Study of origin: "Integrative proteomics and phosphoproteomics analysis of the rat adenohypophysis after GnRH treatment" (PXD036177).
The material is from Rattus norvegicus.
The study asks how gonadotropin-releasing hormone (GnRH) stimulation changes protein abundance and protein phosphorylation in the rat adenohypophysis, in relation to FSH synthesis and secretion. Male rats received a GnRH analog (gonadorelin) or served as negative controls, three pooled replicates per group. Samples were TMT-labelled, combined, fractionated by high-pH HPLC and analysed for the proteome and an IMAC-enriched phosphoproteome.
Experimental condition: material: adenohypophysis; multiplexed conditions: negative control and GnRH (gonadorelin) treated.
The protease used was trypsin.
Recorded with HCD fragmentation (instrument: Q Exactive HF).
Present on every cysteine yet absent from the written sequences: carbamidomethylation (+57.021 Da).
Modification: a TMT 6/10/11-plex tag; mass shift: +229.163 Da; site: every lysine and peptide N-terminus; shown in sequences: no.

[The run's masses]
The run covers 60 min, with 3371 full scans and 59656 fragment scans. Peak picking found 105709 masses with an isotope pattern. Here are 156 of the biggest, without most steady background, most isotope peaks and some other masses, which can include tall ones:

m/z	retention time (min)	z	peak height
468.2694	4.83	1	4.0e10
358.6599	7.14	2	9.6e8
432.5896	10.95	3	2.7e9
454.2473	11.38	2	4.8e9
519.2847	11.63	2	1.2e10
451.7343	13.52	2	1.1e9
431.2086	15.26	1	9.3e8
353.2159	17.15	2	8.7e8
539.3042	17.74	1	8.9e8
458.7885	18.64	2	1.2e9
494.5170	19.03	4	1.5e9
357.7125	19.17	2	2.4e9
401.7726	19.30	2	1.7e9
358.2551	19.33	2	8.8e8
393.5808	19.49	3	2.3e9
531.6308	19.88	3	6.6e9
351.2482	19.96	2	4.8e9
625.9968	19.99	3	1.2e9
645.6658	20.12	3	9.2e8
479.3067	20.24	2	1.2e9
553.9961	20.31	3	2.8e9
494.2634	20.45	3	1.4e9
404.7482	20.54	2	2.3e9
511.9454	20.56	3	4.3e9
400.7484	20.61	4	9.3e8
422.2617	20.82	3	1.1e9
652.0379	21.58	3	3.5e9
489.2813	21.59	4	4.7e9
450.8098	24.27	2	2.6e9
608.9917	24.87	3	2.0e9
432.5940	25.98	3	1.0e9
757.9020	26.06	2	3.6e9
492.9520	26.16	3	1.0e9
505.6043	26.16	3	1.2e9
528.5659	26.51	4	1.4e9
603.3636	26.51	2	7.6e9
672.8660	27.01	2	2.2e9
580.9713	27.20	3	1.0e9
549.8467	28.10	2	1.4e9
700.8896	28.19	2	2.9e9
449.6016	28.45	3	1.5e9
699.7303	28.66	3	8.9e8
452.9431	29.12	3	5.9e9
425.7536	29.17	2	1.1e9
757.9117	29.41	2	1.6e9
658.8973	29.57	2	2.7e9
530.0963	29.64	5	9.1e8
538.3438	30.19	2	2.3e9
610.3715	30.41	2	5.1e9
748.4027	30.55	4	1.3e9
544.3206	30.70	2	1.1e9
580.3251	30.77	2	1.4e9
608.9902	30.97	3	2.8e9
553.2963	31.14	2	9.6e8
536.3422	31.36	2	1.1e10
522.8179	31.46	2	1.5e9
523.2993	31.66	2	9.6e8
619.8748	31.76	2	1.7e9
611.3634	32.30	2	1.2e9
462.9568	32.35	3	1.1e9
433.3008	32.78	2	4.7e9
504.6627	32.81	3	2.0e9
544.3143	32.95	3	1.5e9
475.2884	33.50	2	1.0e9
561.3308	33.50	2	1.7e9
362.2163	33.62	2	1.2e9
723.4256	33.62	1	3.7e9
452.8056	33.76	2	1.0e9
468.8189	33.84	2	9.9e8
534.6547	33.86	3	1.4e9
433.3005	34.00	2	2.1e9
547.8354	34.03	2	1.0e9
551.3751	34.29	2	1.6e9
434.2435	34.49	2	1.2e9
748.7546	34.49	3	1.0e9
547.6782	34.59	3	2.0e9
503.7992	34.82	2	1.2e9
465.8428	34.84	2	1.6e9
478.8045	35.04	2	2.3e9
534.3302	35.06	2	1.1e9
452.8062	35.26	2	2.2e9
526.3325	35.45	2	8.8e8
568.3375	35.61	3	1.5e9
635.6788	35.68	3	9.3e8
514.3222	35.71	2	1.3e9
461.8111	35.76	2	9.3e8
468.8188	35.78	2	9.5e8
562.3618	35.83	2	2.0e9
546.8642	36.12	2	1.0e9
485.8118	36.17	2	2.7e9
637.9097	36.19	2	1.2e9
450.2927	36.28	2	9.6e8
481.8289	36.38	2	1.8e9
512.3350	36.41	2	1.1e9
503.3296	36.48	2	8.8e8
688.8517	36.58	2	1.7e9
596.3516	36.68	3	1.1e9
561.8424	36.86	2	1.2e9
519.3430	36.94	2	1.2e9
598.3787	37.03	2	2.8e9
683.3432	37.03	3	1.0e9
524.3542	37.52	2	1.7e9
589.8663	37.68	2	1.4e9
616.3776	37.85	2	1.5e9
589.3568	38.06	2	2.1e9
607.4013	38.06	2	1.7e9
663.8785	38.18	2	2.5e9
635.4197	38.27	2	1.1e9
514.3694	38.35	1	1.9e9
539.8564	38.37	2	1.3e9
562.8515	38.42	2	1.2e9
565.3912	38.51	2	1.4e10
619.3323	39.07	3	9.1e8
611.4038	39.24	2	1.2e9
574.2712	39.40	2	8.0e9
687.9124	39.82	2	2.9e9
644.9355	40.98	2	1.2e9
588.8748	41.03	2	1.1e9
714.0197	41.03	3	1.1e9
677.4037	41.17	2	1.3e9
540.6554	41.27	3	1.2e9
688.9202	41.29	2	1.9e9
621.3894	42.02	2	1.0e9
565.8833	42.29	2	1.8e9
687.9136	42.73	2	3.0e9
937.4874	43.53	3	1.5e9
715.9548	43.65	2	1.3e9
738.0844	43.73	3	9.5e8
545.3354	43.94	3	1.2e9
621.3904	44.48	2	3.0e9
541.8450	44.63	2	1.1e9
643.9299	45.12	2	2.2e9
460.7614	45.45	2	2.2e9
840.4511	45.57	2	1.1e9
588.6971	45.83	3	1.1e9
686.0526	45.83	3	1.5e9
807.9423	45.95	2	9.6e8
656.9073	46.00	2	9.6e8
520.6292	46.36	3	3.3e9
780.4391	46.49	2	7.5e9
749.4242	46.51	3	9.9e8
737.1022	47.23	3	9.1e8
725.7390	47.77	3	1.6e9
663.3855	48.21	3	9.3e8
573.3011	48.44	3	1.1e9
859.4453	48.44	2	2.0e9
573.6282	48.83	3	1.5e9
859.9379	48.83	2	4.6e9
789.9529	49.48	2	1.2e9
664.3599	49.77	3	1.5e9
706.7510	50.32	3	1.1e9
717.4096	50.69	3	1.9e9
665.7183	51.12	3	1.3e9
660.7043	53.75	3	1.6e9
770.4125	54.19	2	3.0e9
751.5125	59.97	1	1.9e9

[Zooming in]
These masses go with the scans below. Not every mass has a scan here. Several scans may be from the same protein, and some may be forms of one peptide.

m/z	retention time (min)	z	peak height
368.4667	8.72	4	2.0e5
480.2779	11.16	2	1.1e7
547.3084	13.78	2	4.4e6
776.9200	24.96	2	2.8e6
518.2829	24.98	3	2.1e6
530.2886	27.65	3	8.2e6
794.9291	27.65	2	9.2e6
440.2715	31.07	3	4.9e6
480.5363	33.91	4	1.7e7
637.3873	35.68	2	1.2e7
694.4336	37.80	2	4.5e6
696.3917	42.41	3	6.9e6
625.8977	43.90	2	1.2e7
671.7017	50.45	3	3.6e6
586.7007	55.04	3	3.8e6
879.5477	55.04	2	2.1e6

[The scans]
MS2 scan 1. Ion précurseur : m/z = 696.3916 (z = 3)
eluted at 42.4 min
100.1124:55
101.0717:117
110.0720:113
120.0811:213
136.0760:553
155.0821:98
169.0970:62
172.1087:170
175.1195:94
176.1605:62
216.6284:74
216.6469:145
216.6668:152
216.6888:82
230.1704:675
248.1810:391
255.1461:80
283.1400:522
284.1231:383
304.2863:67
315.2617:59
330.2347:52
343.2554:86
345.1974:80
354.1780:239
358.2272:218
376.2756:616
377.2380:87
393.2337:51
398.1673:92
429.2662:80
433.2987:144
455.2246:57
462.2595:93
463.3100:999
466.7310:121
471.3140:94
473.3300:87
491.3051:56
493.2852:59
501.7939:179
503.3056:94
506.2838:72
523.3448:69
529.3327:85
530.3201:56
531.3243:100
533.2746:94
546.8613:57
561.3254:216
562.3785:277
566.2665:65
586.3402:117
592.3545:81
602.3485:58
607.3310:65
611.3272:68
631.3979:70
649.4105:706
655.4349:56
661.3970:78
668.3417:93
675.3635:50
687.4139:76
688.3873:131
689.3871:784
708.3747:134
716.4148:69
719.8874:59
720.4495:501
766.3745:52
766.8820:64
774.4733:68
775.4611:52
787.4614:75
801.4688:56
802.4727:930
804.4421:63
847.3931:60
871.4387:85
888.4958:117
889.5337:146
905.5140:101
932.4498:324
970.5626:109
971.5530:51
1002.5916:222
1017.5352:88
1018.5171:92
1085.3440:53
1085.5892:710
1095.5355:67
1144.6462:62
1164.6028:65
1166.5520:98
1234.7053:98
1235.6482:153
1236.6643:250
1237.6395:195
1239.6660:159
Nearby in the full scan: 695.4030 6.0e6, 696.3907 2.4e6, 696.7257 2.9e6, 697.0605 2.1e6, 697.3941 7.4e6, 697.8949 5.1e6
Ions assigned:
376.2756 y1
463.3100 y2
562.3785 y3
649.4105 y4
720.4495 y5
501.7939 y8++
462.2595 b2
561.3254 b3
689.3871 b4
802.4727 b5
970.5626 b7
1085.5892 b8
1239.6660 b10
631.3979 y4-H2O
888.4958 y7-NH3
493.2852 y8-NH3++
661.3970 a4
774.4733 a5
155.0821 int(PG)
169.0970 int(PA)
283.1400 int(PGQ)
284.1231 int(PAD)
354.1780 int(PGQA)
398.1673 int(DPGQ)
101.0717 immonium Q
230.1704 tag ion
Top hit: MTVQLPADPGQASVSK 99%
Source protein: Poly [ADP-ribose] polymerase (Parp14, F1LZ05)

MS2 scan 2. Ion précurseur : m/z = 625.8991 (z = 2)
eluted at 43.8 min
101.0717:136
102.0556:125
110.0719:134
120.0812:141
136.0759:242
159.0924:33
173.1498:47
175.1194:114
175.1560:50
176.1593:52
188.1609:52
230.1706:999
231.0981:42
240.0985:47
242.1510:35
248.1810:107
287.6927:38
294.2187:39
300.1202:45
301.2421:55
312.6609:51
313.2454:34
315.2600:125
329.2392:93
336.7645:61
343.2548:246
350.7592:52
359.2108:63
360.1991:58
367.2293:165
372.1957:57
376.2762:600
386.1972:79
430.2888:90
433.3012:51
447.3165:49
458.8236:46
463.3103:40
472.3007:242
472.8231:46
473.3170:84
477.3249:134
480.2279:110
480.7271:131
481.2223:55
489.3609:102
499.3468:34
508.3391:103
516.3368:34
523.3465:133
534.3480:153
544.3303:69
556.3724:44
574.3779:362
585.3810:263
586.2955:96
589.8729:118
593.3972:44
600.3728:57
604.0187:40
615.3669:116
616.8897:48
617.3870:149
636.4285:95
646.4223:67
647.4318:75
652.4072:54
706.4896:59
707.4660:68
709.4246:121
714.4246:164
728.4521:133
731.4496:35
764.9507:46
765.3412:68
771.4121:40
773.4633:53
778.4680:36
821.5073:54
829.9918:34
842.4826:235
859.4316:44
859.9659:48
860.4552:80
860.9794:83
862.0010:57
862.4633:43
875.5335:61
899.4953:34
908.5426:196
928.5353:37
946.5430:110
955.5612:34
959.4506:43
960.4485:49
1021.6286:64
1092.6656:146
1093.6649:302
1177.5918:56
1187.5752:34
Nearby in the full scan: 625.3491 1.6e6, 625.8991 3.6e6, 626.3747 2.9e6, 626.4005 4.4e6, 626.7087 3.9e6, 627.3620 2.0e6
Ions assigned:
376.2762 y1
523.3465 y2
636.4285 y3
707.4660 y4
821.5073 y5
908.5426 y6
343.2548 b1
430.2888 b2
544.3303 b3
615.3669 b4
728.4521 b5
315.2600 a1
516.3368 a3
616.8897 parent-H2O++
617.3870 parent-NH3++
120.0812 immonium F
230.1706 tag ion
Top hit: LSNALFK 99%
Source protein: Poly [ADP-ribose] polymerase (Parp14, F1LZ05)
Probable second peptide in the scan: ELIEQLQNKPSDLGTK, charge 4, m/z 625.87; its peaks: b2 472.3007, y2 477.3249, y3 534.3480, b3 585.3810, y4 647.4318, b4 714.4246, b5 842.4826, y7 946.5430, b6 955.5612

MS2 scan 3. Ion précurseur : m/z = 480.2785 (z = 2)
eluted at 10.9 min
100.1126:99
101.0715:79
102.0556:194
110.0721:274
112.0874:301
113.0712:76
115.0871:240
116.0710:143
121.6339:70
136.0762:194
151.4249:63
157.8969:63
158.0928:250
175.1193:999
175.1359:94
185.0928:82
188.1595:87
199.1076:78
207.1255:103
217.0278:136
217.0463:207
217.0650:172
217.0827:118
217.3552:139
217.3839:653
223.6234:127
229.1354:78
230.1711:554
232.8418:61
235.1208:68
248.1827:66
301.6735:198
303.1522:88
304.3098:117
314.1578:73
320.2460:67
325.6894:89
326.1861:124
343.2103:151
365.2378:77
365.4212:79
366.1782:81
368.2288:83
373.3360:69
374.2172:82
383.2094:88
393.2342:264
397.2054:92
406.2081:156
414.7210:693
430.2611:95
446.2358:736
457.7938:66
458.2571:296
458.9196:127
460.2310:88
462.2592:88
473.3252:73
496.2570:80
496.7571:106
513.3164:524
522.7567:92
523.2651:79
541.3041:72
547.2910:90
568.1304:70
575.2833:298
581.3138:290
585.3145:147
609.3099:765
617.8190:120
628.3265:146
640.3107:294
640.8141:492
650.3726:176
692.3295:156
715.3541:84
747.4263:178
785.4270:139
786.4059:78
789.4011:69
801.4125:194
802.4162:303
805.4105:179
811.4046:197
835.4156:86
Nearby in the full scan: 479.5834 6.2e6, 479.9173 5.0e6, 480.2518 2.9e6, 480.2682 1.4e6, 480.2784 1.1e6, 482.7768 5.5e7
Ions assigned: no ion series assigned
Top hit: no peptide assigned

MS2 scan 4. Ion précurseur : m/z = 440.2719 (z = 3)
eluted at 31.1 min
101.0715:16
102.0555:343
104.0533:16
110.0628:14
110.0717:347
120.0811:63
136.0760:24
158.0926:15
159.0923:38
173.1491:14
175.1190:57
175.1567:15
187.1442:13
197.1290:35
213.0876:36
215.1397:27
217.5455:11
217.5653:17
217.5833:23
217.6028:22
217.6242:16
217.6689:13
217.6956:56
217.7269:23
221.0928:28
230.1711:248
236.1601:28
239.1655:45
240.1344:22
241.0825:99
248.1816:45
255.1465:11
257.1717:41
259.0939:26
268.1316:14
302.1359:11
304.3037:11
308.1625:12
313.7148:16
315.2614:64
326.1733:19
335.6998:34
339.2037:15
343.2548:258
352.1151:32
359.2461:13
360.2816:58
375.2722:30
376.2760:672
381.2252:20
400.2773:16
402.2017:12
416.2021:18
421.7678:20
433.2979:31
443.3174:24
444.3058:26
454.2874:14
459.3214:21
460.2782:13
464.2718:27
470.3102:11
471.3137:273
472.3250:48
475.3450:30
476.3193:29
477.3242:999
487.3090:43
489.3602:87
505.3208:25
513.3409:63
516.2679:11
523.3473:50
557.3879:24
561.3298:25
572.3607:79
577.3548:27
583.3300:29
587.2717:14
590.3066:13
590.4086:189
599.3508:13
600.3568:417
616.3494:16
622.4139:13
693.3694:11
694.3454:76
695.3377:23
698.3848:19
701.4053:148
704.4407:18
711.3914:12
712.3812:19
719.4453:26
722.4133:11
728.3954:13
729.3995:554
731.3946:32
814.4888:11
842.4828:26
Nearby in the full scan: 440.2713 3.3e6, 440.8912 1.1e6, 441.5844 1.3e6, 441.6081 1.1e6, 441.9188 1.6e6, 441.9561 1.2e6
Ions assigned:
376.2760 y1
477.3242 y2
239.1655 y2++
590.4086 y3
719.4453 y4
343.2548 b1
471.3137 b2
600.3568 b3
729.3995 b4
842.4828 b5
359.2461 y1-NH3
454.2874 b2-NH3
583.3300 b3-NH3
711.3914 b4-H2O
315.2614 a1
443.3174 a2
572.3607 a3
701.4053 a4
814.4888 a5
187.1442 int(LT-CO)
197.1290 int(LT-H2O)
215.1397 int(LT)
241.0825 int(EE-H2O)
259.0939 int(EE)
101.0715 immonium Q
102.0555 immonium E
230.1711 tag ion
Top hit: LQEELTK 55% / LQEEITK 45%
The I/L forms fit the peaks equally well.
Source protein: Poly [ADP-ribose] polymerase (Parp14, F1LZ05)

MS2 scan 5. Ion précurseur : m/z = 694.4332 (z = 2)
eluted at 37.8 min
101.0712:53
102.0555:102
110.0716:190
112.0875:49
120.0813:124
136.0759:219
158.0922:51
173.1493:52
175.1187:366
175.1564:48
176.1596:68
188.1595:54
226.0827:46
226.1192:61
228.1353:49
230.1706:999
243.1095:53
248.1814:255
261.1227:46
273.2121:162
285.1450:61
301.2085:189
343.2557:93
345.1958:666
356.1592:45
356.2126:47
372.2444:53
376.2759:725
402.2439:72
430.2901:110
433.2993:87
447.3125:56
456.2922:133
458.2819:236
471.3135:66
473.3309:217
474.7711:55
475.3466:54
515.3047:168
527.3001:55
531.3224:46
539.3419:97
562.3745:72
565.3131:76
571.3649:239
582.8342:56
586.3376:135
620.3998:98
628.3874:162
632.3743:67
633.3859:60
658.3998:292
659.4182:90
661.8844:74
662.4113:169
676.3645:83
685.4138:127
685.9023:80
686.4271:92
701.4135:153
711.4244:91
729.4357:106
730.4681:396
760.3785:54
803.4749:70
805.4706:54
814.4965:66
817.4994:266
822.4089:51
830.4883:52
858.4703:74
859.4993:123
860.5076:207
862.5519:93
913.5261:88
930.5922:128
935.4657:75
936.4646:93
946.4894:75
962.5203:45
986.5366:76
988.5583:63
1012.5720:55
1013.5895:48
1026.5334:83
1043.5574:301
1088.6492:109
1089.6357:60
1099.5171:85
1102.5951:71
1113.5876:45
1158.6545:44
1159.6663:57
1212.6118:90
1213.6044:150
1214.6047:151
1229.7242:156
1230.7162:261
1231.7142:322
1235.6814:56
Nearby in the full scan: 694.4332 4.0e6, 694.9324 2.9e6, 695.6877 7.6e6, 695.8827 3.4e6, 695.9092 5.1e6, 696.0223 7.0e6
Ions assigned:
376.2759 y1
475.3466 y2
562.3745 y3
730.4681 y5
817.4994 y6
930.5922 y7
345.1958 b1
458.2819 b2
571.3649 b3
658.3998 b4
913.5261 b7
1012.5720 b8
430.2901 a2
685.4138 parent-H2O++
230.1706 tag ion
Top hit: DILSPASVK 99%
Source protein: Poly [ADP-ribose] polymerase (Parp14, F1LZ05)

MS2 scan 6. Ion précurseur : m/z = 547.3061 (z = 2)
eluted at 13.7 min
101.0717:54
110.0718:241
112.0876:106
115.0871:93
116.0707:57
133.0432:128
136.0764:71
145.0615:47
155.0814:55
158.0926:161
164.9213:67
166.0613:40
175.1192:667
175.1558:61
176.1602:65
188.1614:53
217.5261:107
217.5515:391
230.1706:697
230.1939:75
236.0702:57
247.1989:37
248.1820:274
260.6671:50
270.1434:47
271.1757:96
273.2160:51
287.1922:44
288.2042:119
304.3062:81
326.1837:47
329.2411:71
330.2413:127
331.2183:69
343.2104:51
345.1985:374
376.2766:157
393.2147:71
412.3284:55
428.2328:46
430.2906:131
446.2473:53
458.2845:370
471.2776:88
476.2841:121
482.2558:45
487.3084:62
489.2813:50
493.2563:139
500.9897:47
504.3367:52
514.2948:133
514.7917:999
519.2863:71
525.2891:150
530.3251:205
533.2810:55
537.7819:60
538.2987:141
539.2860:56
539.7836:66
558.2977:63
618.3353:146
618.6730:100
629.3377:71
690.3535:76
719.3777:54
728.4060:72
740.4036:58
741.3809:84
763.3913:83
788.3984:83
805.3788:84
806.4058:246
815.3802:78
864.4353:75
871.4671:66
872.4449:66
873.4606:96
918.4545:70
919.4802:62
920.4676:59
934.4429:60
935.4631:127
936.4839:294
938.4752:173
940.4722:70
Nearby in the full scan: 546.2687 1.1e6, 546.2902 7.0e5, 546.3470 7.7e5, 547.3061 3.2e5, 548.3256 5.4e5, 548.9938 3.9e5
Ions assigned:
175.1192 y1
288.2042 y2
476.2841 y4
763.3913 y7
331.2183 b1
489.2813 b3
618.3353 b4
719.3777 b5
806.4058 b6
919.4802 b7
158.0926 y1-NH3
271.1757 y2-NH3
471.2776 b3-H2O
788.3984 b6-H2O
538.2987 parent-H2O++
112.0876 immonium R-NH3
230.1706 tag ion
Top hit: TASETSLR 99%
Source protein: Sidekick cell adhesion molecule 1 (Sdk1, A0A8I6A427)

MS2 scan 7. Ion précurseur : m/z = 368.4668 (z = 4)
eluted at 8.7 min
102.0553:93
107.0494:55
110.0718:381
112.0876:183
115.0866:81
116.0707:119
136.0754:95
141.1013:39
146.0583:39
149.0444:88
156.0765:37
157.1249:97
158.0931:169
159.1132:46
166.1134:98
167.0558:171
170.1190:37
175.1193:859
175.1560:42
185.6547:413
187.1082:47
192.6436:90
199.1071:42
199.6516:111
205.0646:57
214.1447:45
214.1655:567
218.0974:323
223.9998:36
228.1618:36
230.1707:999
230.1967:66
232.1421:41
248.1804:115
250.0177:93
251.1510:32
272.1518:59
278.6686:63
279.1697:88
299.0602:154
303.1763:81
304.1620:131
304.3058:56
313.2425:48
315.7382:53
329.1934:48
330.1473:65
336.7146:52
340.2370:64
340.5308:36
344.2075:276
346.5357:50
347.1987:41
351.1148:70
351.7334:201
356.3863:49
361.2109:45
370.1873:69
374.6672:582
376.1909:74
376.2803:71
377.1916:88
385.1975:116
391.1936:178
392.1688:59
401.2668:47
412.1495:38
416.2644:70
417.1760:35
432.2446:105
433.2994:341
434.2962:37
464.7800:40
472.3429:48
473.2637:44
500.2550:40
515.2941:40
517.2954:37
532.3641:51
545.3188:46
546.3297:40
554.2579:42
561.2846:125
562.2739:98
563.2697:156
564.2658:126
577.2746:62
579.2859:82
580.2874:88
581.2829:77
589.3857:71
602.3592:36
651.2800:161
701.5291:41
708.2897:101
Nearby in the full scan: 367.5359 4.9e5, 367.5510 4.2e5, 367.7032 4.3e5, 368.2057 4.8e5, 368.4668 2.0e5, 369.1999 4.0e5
Ions assigned:
175.1193 y1
166.1134 y2++
272.1518 y4++
385.1975 y6++
351.7334 b2++
464.7800 b4++
158.0931 y1-NH3
376.1909 y6-H2O++
102.0553 immonium E
112.0876 immonium R-NH3
230.1707 tag ion
Top hit: KDPEPDRR 85%
Source protein: Zinc finger protein 316 (Zfp316, A6K1L8)

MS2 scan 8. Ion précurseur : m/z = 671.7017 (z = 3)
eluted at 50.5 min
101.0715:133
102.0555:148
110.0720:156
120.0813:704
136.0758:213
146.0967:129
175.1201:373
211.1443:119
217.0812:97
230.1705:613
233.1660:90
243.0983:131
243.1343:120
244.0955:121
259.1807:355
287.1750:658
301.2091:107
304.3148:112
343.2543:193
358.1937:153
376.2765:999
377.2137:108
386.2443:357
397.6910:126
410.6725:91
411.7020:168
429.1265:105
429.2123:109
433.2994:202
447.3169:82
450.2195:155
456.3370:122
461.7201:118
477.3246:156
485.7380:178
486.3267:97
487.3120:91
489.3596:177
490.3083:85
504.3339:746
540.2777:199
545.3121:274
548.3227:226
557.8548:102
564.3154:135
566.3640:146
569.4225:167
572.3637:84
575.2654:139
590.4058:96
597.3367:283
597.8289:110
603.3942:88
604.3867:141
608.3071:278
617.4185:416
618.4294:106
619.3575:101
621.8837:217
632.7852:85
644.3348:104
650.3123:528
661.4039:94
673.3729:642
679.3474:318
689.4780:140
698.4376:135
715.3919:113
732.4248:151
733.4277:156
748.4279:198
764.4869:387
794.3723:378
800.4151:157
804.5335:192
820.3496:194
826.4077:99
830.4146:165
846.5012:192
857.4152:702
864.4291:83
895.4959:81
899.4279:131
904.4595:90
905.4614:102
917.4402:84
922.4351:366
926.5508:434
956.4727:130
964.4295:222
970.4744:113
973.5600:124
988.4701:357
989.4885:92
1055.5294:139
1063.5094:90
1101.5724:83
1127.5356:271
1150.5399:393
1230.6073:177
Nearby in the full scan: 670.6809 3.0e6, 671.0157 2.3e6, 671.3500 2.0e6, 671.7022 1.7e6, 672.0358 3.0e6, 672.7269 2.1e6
Ions assigned:
376.2765 y1
504.3339 y2
617.4185 y3
764.4869 y4
301.2091 b1
608.3071 b3
679.3474 b4
794.3723 b5
922.4351 b6
1150.5399 b8
486.3267 y2-H2O
487.3120 y2-NH3
101.0715 immonium Q
120.0813 immonium F
230.1705 tag ion
Top hit: AFCADQLDVFLQK 99%
Source protein: RNA binding motif protein 27 (Rbm27, A0ABK0L4J7)

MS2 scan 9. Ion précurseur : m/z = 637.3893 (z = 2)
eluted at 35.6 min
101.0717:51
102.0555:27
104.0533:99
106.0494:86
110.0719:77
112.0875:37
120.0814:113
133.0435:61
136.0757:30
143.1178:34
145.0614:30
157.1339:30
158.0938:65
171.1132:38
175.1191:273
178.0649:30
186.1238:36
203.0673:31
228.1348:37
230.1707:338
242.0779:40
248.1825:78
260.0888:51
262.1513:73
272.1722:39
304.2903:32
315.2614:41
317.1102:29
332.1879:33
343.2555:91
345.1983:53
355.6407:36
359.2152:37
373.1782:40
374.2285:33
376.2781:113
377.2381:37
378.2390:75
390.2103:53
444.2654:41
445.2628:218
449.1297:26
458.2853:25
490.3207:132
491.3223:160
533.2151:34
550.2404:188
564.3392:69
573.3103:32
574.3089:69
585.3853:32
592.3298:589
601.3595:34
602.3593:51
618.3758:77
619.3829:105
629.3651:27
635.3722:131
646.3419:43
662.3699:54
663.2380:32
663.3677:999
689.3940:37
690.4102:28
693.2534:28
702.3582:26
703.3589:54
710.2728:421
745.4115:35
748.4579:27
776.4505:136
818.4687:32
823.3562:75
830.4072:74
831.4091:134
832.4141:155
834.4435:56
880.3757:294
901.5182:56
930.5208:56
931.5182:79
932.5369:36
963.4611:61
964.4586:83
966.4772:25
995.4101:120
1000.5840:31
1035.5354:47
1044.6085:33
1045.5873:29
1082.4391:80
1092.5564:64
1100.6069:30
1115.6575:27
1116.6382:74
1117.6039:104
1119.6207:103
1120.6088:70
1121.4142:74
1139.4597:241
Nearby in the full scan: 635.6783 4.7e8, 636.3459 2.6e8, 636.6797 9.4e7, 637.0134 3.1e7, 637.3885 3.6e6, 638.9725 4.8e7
Ions assigned:
175.1191 y1
689.3940 y6
345.1983 y6++
931.5182 y8
343.2555 b1
585.3853 b3
901.5182 b6
1000.5840 b7
158.0938 y1-NH3
315.2614 a1
102.0555 immonium E
112.0875 immonium R-NH3
230.1707 tag ion
Top hit: LLETTNVVR 90%
Source protein: Poly [ADP-ribose] polymerase (Parp14, F1LZ05)

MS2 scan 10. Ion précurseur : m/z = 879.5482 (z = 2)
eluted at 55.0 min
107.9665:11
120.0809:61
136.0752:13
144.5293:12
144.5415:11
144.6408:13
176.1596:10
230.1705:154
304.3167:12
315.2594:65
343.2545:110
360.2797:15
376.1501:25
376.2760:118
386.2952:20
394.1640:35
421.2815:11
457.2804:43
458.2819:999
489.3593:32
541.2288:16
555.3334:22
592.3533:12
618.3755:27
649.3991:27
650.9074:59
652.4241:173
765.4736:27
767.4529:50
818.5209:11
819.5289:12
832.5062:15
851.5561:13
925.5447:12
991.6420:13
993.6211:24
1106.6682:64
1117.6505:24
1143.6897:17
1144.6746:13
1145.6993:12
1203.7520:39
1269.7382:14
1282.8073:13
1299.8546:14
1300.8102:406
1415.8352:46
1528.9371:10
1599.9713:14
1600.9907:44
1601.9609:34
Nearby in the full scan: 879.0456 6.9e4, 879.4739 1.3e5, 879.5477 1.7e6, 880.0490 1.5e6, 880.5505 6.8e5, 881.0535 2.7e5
Ions assigned:
376.2760 y1
489.3593 y2
652.4241 y3
767.4529 y4
993.6211 y6
1203.7520 y8
1300.8102 y9
650.9074 y9++
1415.8352 y10
343.2545 b1
458.2819 b2
555.3334 b3
765.4736 b5
991.6420 b7
1106.6682 b8
1269.7382 b9
1282.8073 y9-H2O
315.2594 a1
421.2815 int(PPLI)
136.0752 immonium Y
230.1705 tag ion
Top hit: IDPPLIIDYLK 99%
Source protein: Poly [ADP-ribose] polymerase (Parp14, F1LZ05)

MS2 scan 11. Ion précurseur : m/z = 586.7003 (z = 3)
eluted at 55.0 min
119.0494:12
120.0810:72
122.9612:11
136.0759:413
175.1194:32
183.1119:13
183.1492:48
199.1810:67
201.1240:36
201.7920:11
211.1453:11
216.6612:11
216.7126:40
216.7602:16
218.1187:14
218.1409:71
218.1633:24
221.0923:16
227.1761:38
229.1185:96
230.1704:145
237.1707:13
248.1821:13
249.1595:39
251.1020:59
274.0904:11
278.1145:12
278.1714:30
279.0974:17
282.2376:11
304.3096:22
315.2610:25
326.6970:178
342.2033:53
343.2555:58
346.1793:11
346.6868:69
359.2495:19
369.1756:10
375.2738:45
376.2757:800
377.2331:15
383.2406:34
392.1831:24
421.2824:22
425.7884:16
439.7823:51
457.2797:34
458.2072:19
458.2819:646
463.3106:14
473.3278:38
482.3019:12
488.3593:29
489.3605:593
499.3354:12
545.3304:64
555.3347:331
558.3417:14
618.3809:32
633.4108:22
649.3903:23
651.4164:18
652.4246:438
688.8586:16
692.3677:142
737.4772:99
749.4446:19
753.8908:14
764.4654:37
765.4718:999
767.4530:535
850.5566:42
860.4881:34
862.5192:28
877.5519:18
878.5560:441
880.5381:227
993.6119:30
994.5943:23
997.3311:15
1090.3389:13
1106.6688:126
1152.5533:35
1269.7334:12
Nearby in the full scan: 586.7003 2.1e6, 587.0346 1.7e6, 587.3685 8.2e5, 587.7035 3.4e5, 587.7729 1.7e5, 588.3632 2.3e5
Same neutral mass as scan 10, in a different charge state and at about the same time. Recurring here: scan 10's b5, b8, b9, y1, y2, y3, y4 and y6.
Ions assigned:
376.2757 y1
489.3605 y2
652.4246 y3
767.4530 y4
880.5381 y5
993.6119 y6
343.2555 b1
458.2819 b2
555.3347 b3
765.4718 b5
878.5560 b6
1106.6688 b8
1269.7334 b9
359.2495 y1-NH3
749.4446 y4-H2O
862.5192 y5-H2O
315.2610 a1
737.4772 a5
850.5566 a6
183.1492 int(PL-CO)
199.1810 int(LI-CO)
201.1240 int(ID-CO)
211.1453 int(PL)
227.1761 int(LI)
229.1185 int(ID)
251.1020 int(DY-CO)
279.0974 int(DY)
342.2033 int(IID)
392.1831 int(IDY)
421.2824 int(PPLI)
649.3903 int(PPLIID)
136.0759 immonium Y
230.1704 tag ion
Top hit: IDPPLIIDYLK 99%
Source protein: Poly [ADP-ribose] polymerase (Parp14, F1LZ05)

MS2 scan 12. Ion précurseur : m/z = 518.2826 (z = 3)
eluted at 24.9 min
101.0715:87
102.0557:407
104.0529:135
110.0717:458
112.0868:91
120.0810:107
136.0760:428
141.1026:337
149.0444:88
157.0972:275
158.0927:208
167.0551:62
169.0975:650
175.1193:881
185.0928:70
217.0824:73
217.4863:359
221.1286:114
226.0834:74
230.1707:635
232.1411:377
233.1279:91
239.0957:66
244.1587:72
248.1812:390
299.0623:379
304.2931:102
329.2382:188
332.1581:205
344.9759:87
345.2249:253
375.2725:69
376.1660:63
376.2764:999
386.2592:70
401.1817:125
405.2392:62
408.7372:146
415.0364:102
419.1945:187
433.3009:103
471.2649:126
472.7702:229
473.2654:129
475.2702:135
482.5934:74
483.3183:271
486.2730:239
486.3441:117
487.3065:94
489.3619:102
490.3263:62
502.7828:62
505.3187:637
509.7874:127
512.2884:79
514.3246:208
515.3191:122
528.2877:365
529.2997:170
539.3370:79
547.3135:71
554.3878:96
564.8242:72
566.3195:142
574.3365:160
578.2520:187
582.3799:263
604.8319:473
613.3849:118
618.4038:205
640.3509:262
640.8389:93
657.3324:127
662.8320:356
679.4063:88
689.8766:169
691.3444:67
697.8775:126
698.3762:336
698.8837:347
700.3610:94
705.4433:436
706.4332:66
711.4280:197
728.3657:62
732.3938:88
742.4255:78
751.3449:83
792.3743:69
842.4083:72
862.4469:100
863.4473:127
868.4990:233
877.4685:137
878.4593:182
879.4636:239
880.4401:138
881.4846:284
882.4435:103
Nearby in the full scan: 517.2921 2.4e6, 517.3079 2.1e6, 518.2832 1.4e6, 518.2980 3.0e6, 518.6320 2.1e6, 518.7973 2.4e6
Ions assigned:
175.1193 y1
471.2649 y4
528.2877 y5
657.3324 y6
728.3657 y7
842.4083 y8
329.2382 b1
483.3183 b3
582.3799 b4
711.4280 b5
158.0927 y1-NH3
879.4636 b7-NH3
554.3878 a4
101.0715 immonium Q
102.0557 immonium E
112.0868 immonium R-NH3
230.1707 tag ion
Top hit: VPGVENAEGPAQR 99%
Source protein: Protein phosphatase 1 regulatory subunit (Ppp1r12c, A0A0G2K4R1)

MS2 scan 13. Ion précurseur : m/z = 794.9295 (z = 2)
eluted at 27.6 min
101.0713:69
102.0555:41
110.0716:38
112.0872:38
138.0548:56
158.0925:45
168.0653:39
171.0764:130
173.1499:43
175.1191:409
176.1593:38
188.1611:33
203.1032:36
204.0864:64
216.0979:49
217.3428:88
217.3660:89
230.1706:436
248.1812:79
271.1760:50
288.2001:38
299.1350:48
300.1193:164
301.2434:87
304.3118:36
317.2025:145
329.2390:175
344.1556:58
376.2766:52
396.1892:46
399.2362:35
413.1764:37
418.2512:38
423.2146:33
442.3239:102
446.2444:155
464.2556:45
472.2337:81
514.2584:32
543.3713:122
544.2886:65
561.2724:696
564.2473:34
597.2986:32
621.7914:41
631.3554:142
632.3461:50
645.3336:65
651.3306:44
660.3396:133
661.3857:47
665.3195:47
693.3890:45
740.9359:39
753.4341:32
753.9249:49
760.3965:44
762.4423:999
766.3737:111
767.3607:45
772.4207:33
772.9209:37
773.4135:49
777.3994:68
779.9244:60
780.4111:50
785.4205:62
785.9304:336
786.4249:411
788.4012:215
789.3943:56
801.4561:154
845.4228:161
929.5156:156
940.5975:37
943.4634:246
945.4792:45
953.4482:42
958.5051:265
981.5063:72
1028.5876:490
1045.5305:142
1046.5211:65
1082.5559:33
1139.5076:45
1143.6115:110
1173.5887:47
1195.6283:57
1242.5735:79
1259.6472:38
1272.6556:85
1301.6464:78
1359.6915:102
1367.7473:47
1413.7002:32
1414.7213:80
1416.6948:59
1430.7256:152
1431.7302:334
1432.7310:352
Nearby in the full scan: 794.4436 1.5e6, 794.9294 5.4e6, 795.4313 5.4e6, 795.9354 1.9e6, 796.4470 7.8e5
Ions assigned:
175.1191 y1
288.2001 y2
631.3554 y5
801.4561 y7
929.5156 y8
1028.5876 y9
1143.6115 y10
1272.6556 y11
317.2025 b1
446.2444 b2
561.2724 b3
660.3396 b4
788.4012 b5
845.4228 b6
958.5051 b7
1045.5305 b8
1173.5887 b9
1301.6464 b10
1414.7213 b11
158.0925 y1-NH3
271.1760 y2-NH3
399.2362 y3-NH3
418.2512 a2
632.3461 a4
785.9304 parent-H2O++
786.4249 parent-NH3++
216.0979 int(SQ)
344.1556 int(SQQ)
101.0713 immonium Q
102.0555 immonium E
112.0872 immonium R-NH3
230.1706 tag ion
Top hit: SEDVQGISQQIR 99%
Source protein: Poly [ADP-ribose] polymerase (Parp14, F1LZ05)

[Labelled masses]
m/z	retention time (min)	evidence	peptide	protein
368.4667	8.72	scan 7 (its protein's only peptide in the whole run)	KDPEPDRR	Zfp316 (rests on one peptide)
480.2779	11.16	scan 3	not assigned	-
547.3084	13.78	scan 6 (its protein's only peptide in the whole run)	TASETSLR	Sdk1 (rests on one peptide)
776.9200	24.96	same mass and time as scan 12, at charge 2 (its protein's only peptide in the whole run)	VPGVENAEGPAQR	Ppp1r12c (rests on one peptide)
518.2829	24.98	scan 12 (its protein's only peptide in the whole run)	VPGVENAEGPAQR	Ppp1r12c (rests on one peptide)
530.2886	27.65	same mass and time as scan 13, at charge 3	SEDVQGISQQIR	Parp14
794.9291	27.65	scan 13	SEDVQGISQQIR	Parp14
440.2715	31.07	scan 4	LQEELTK (I or L uncertain)	Parp14
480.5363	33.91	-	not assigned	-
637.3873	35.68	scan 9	LLETTNVVR	Parp14
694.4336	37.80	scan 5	DILSPASVK	Parp14
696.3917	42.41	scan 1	MTVQLPADPGQASVSK	Parp14
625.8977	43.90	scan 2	LSNALFK	Parp14
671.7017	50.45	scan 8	AFCADQLDVFLQK	Rbm27
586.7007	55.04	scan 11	IDPPLIIDYLK	Parp14
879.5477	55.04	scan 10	IDPPLIIDYLK	Parp14

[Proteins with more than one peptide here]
- Scans 1, 2, 4, 5, 9, 10, 11 and 13: 7 peptides of Poly [ADP-ribose] polymerase (Parp14, F1LZ05). These scans cover residues 85-100, 219-227, 432-443, 547-553, 670-680, 971-979 and 1045-1051 of its 1787 residues.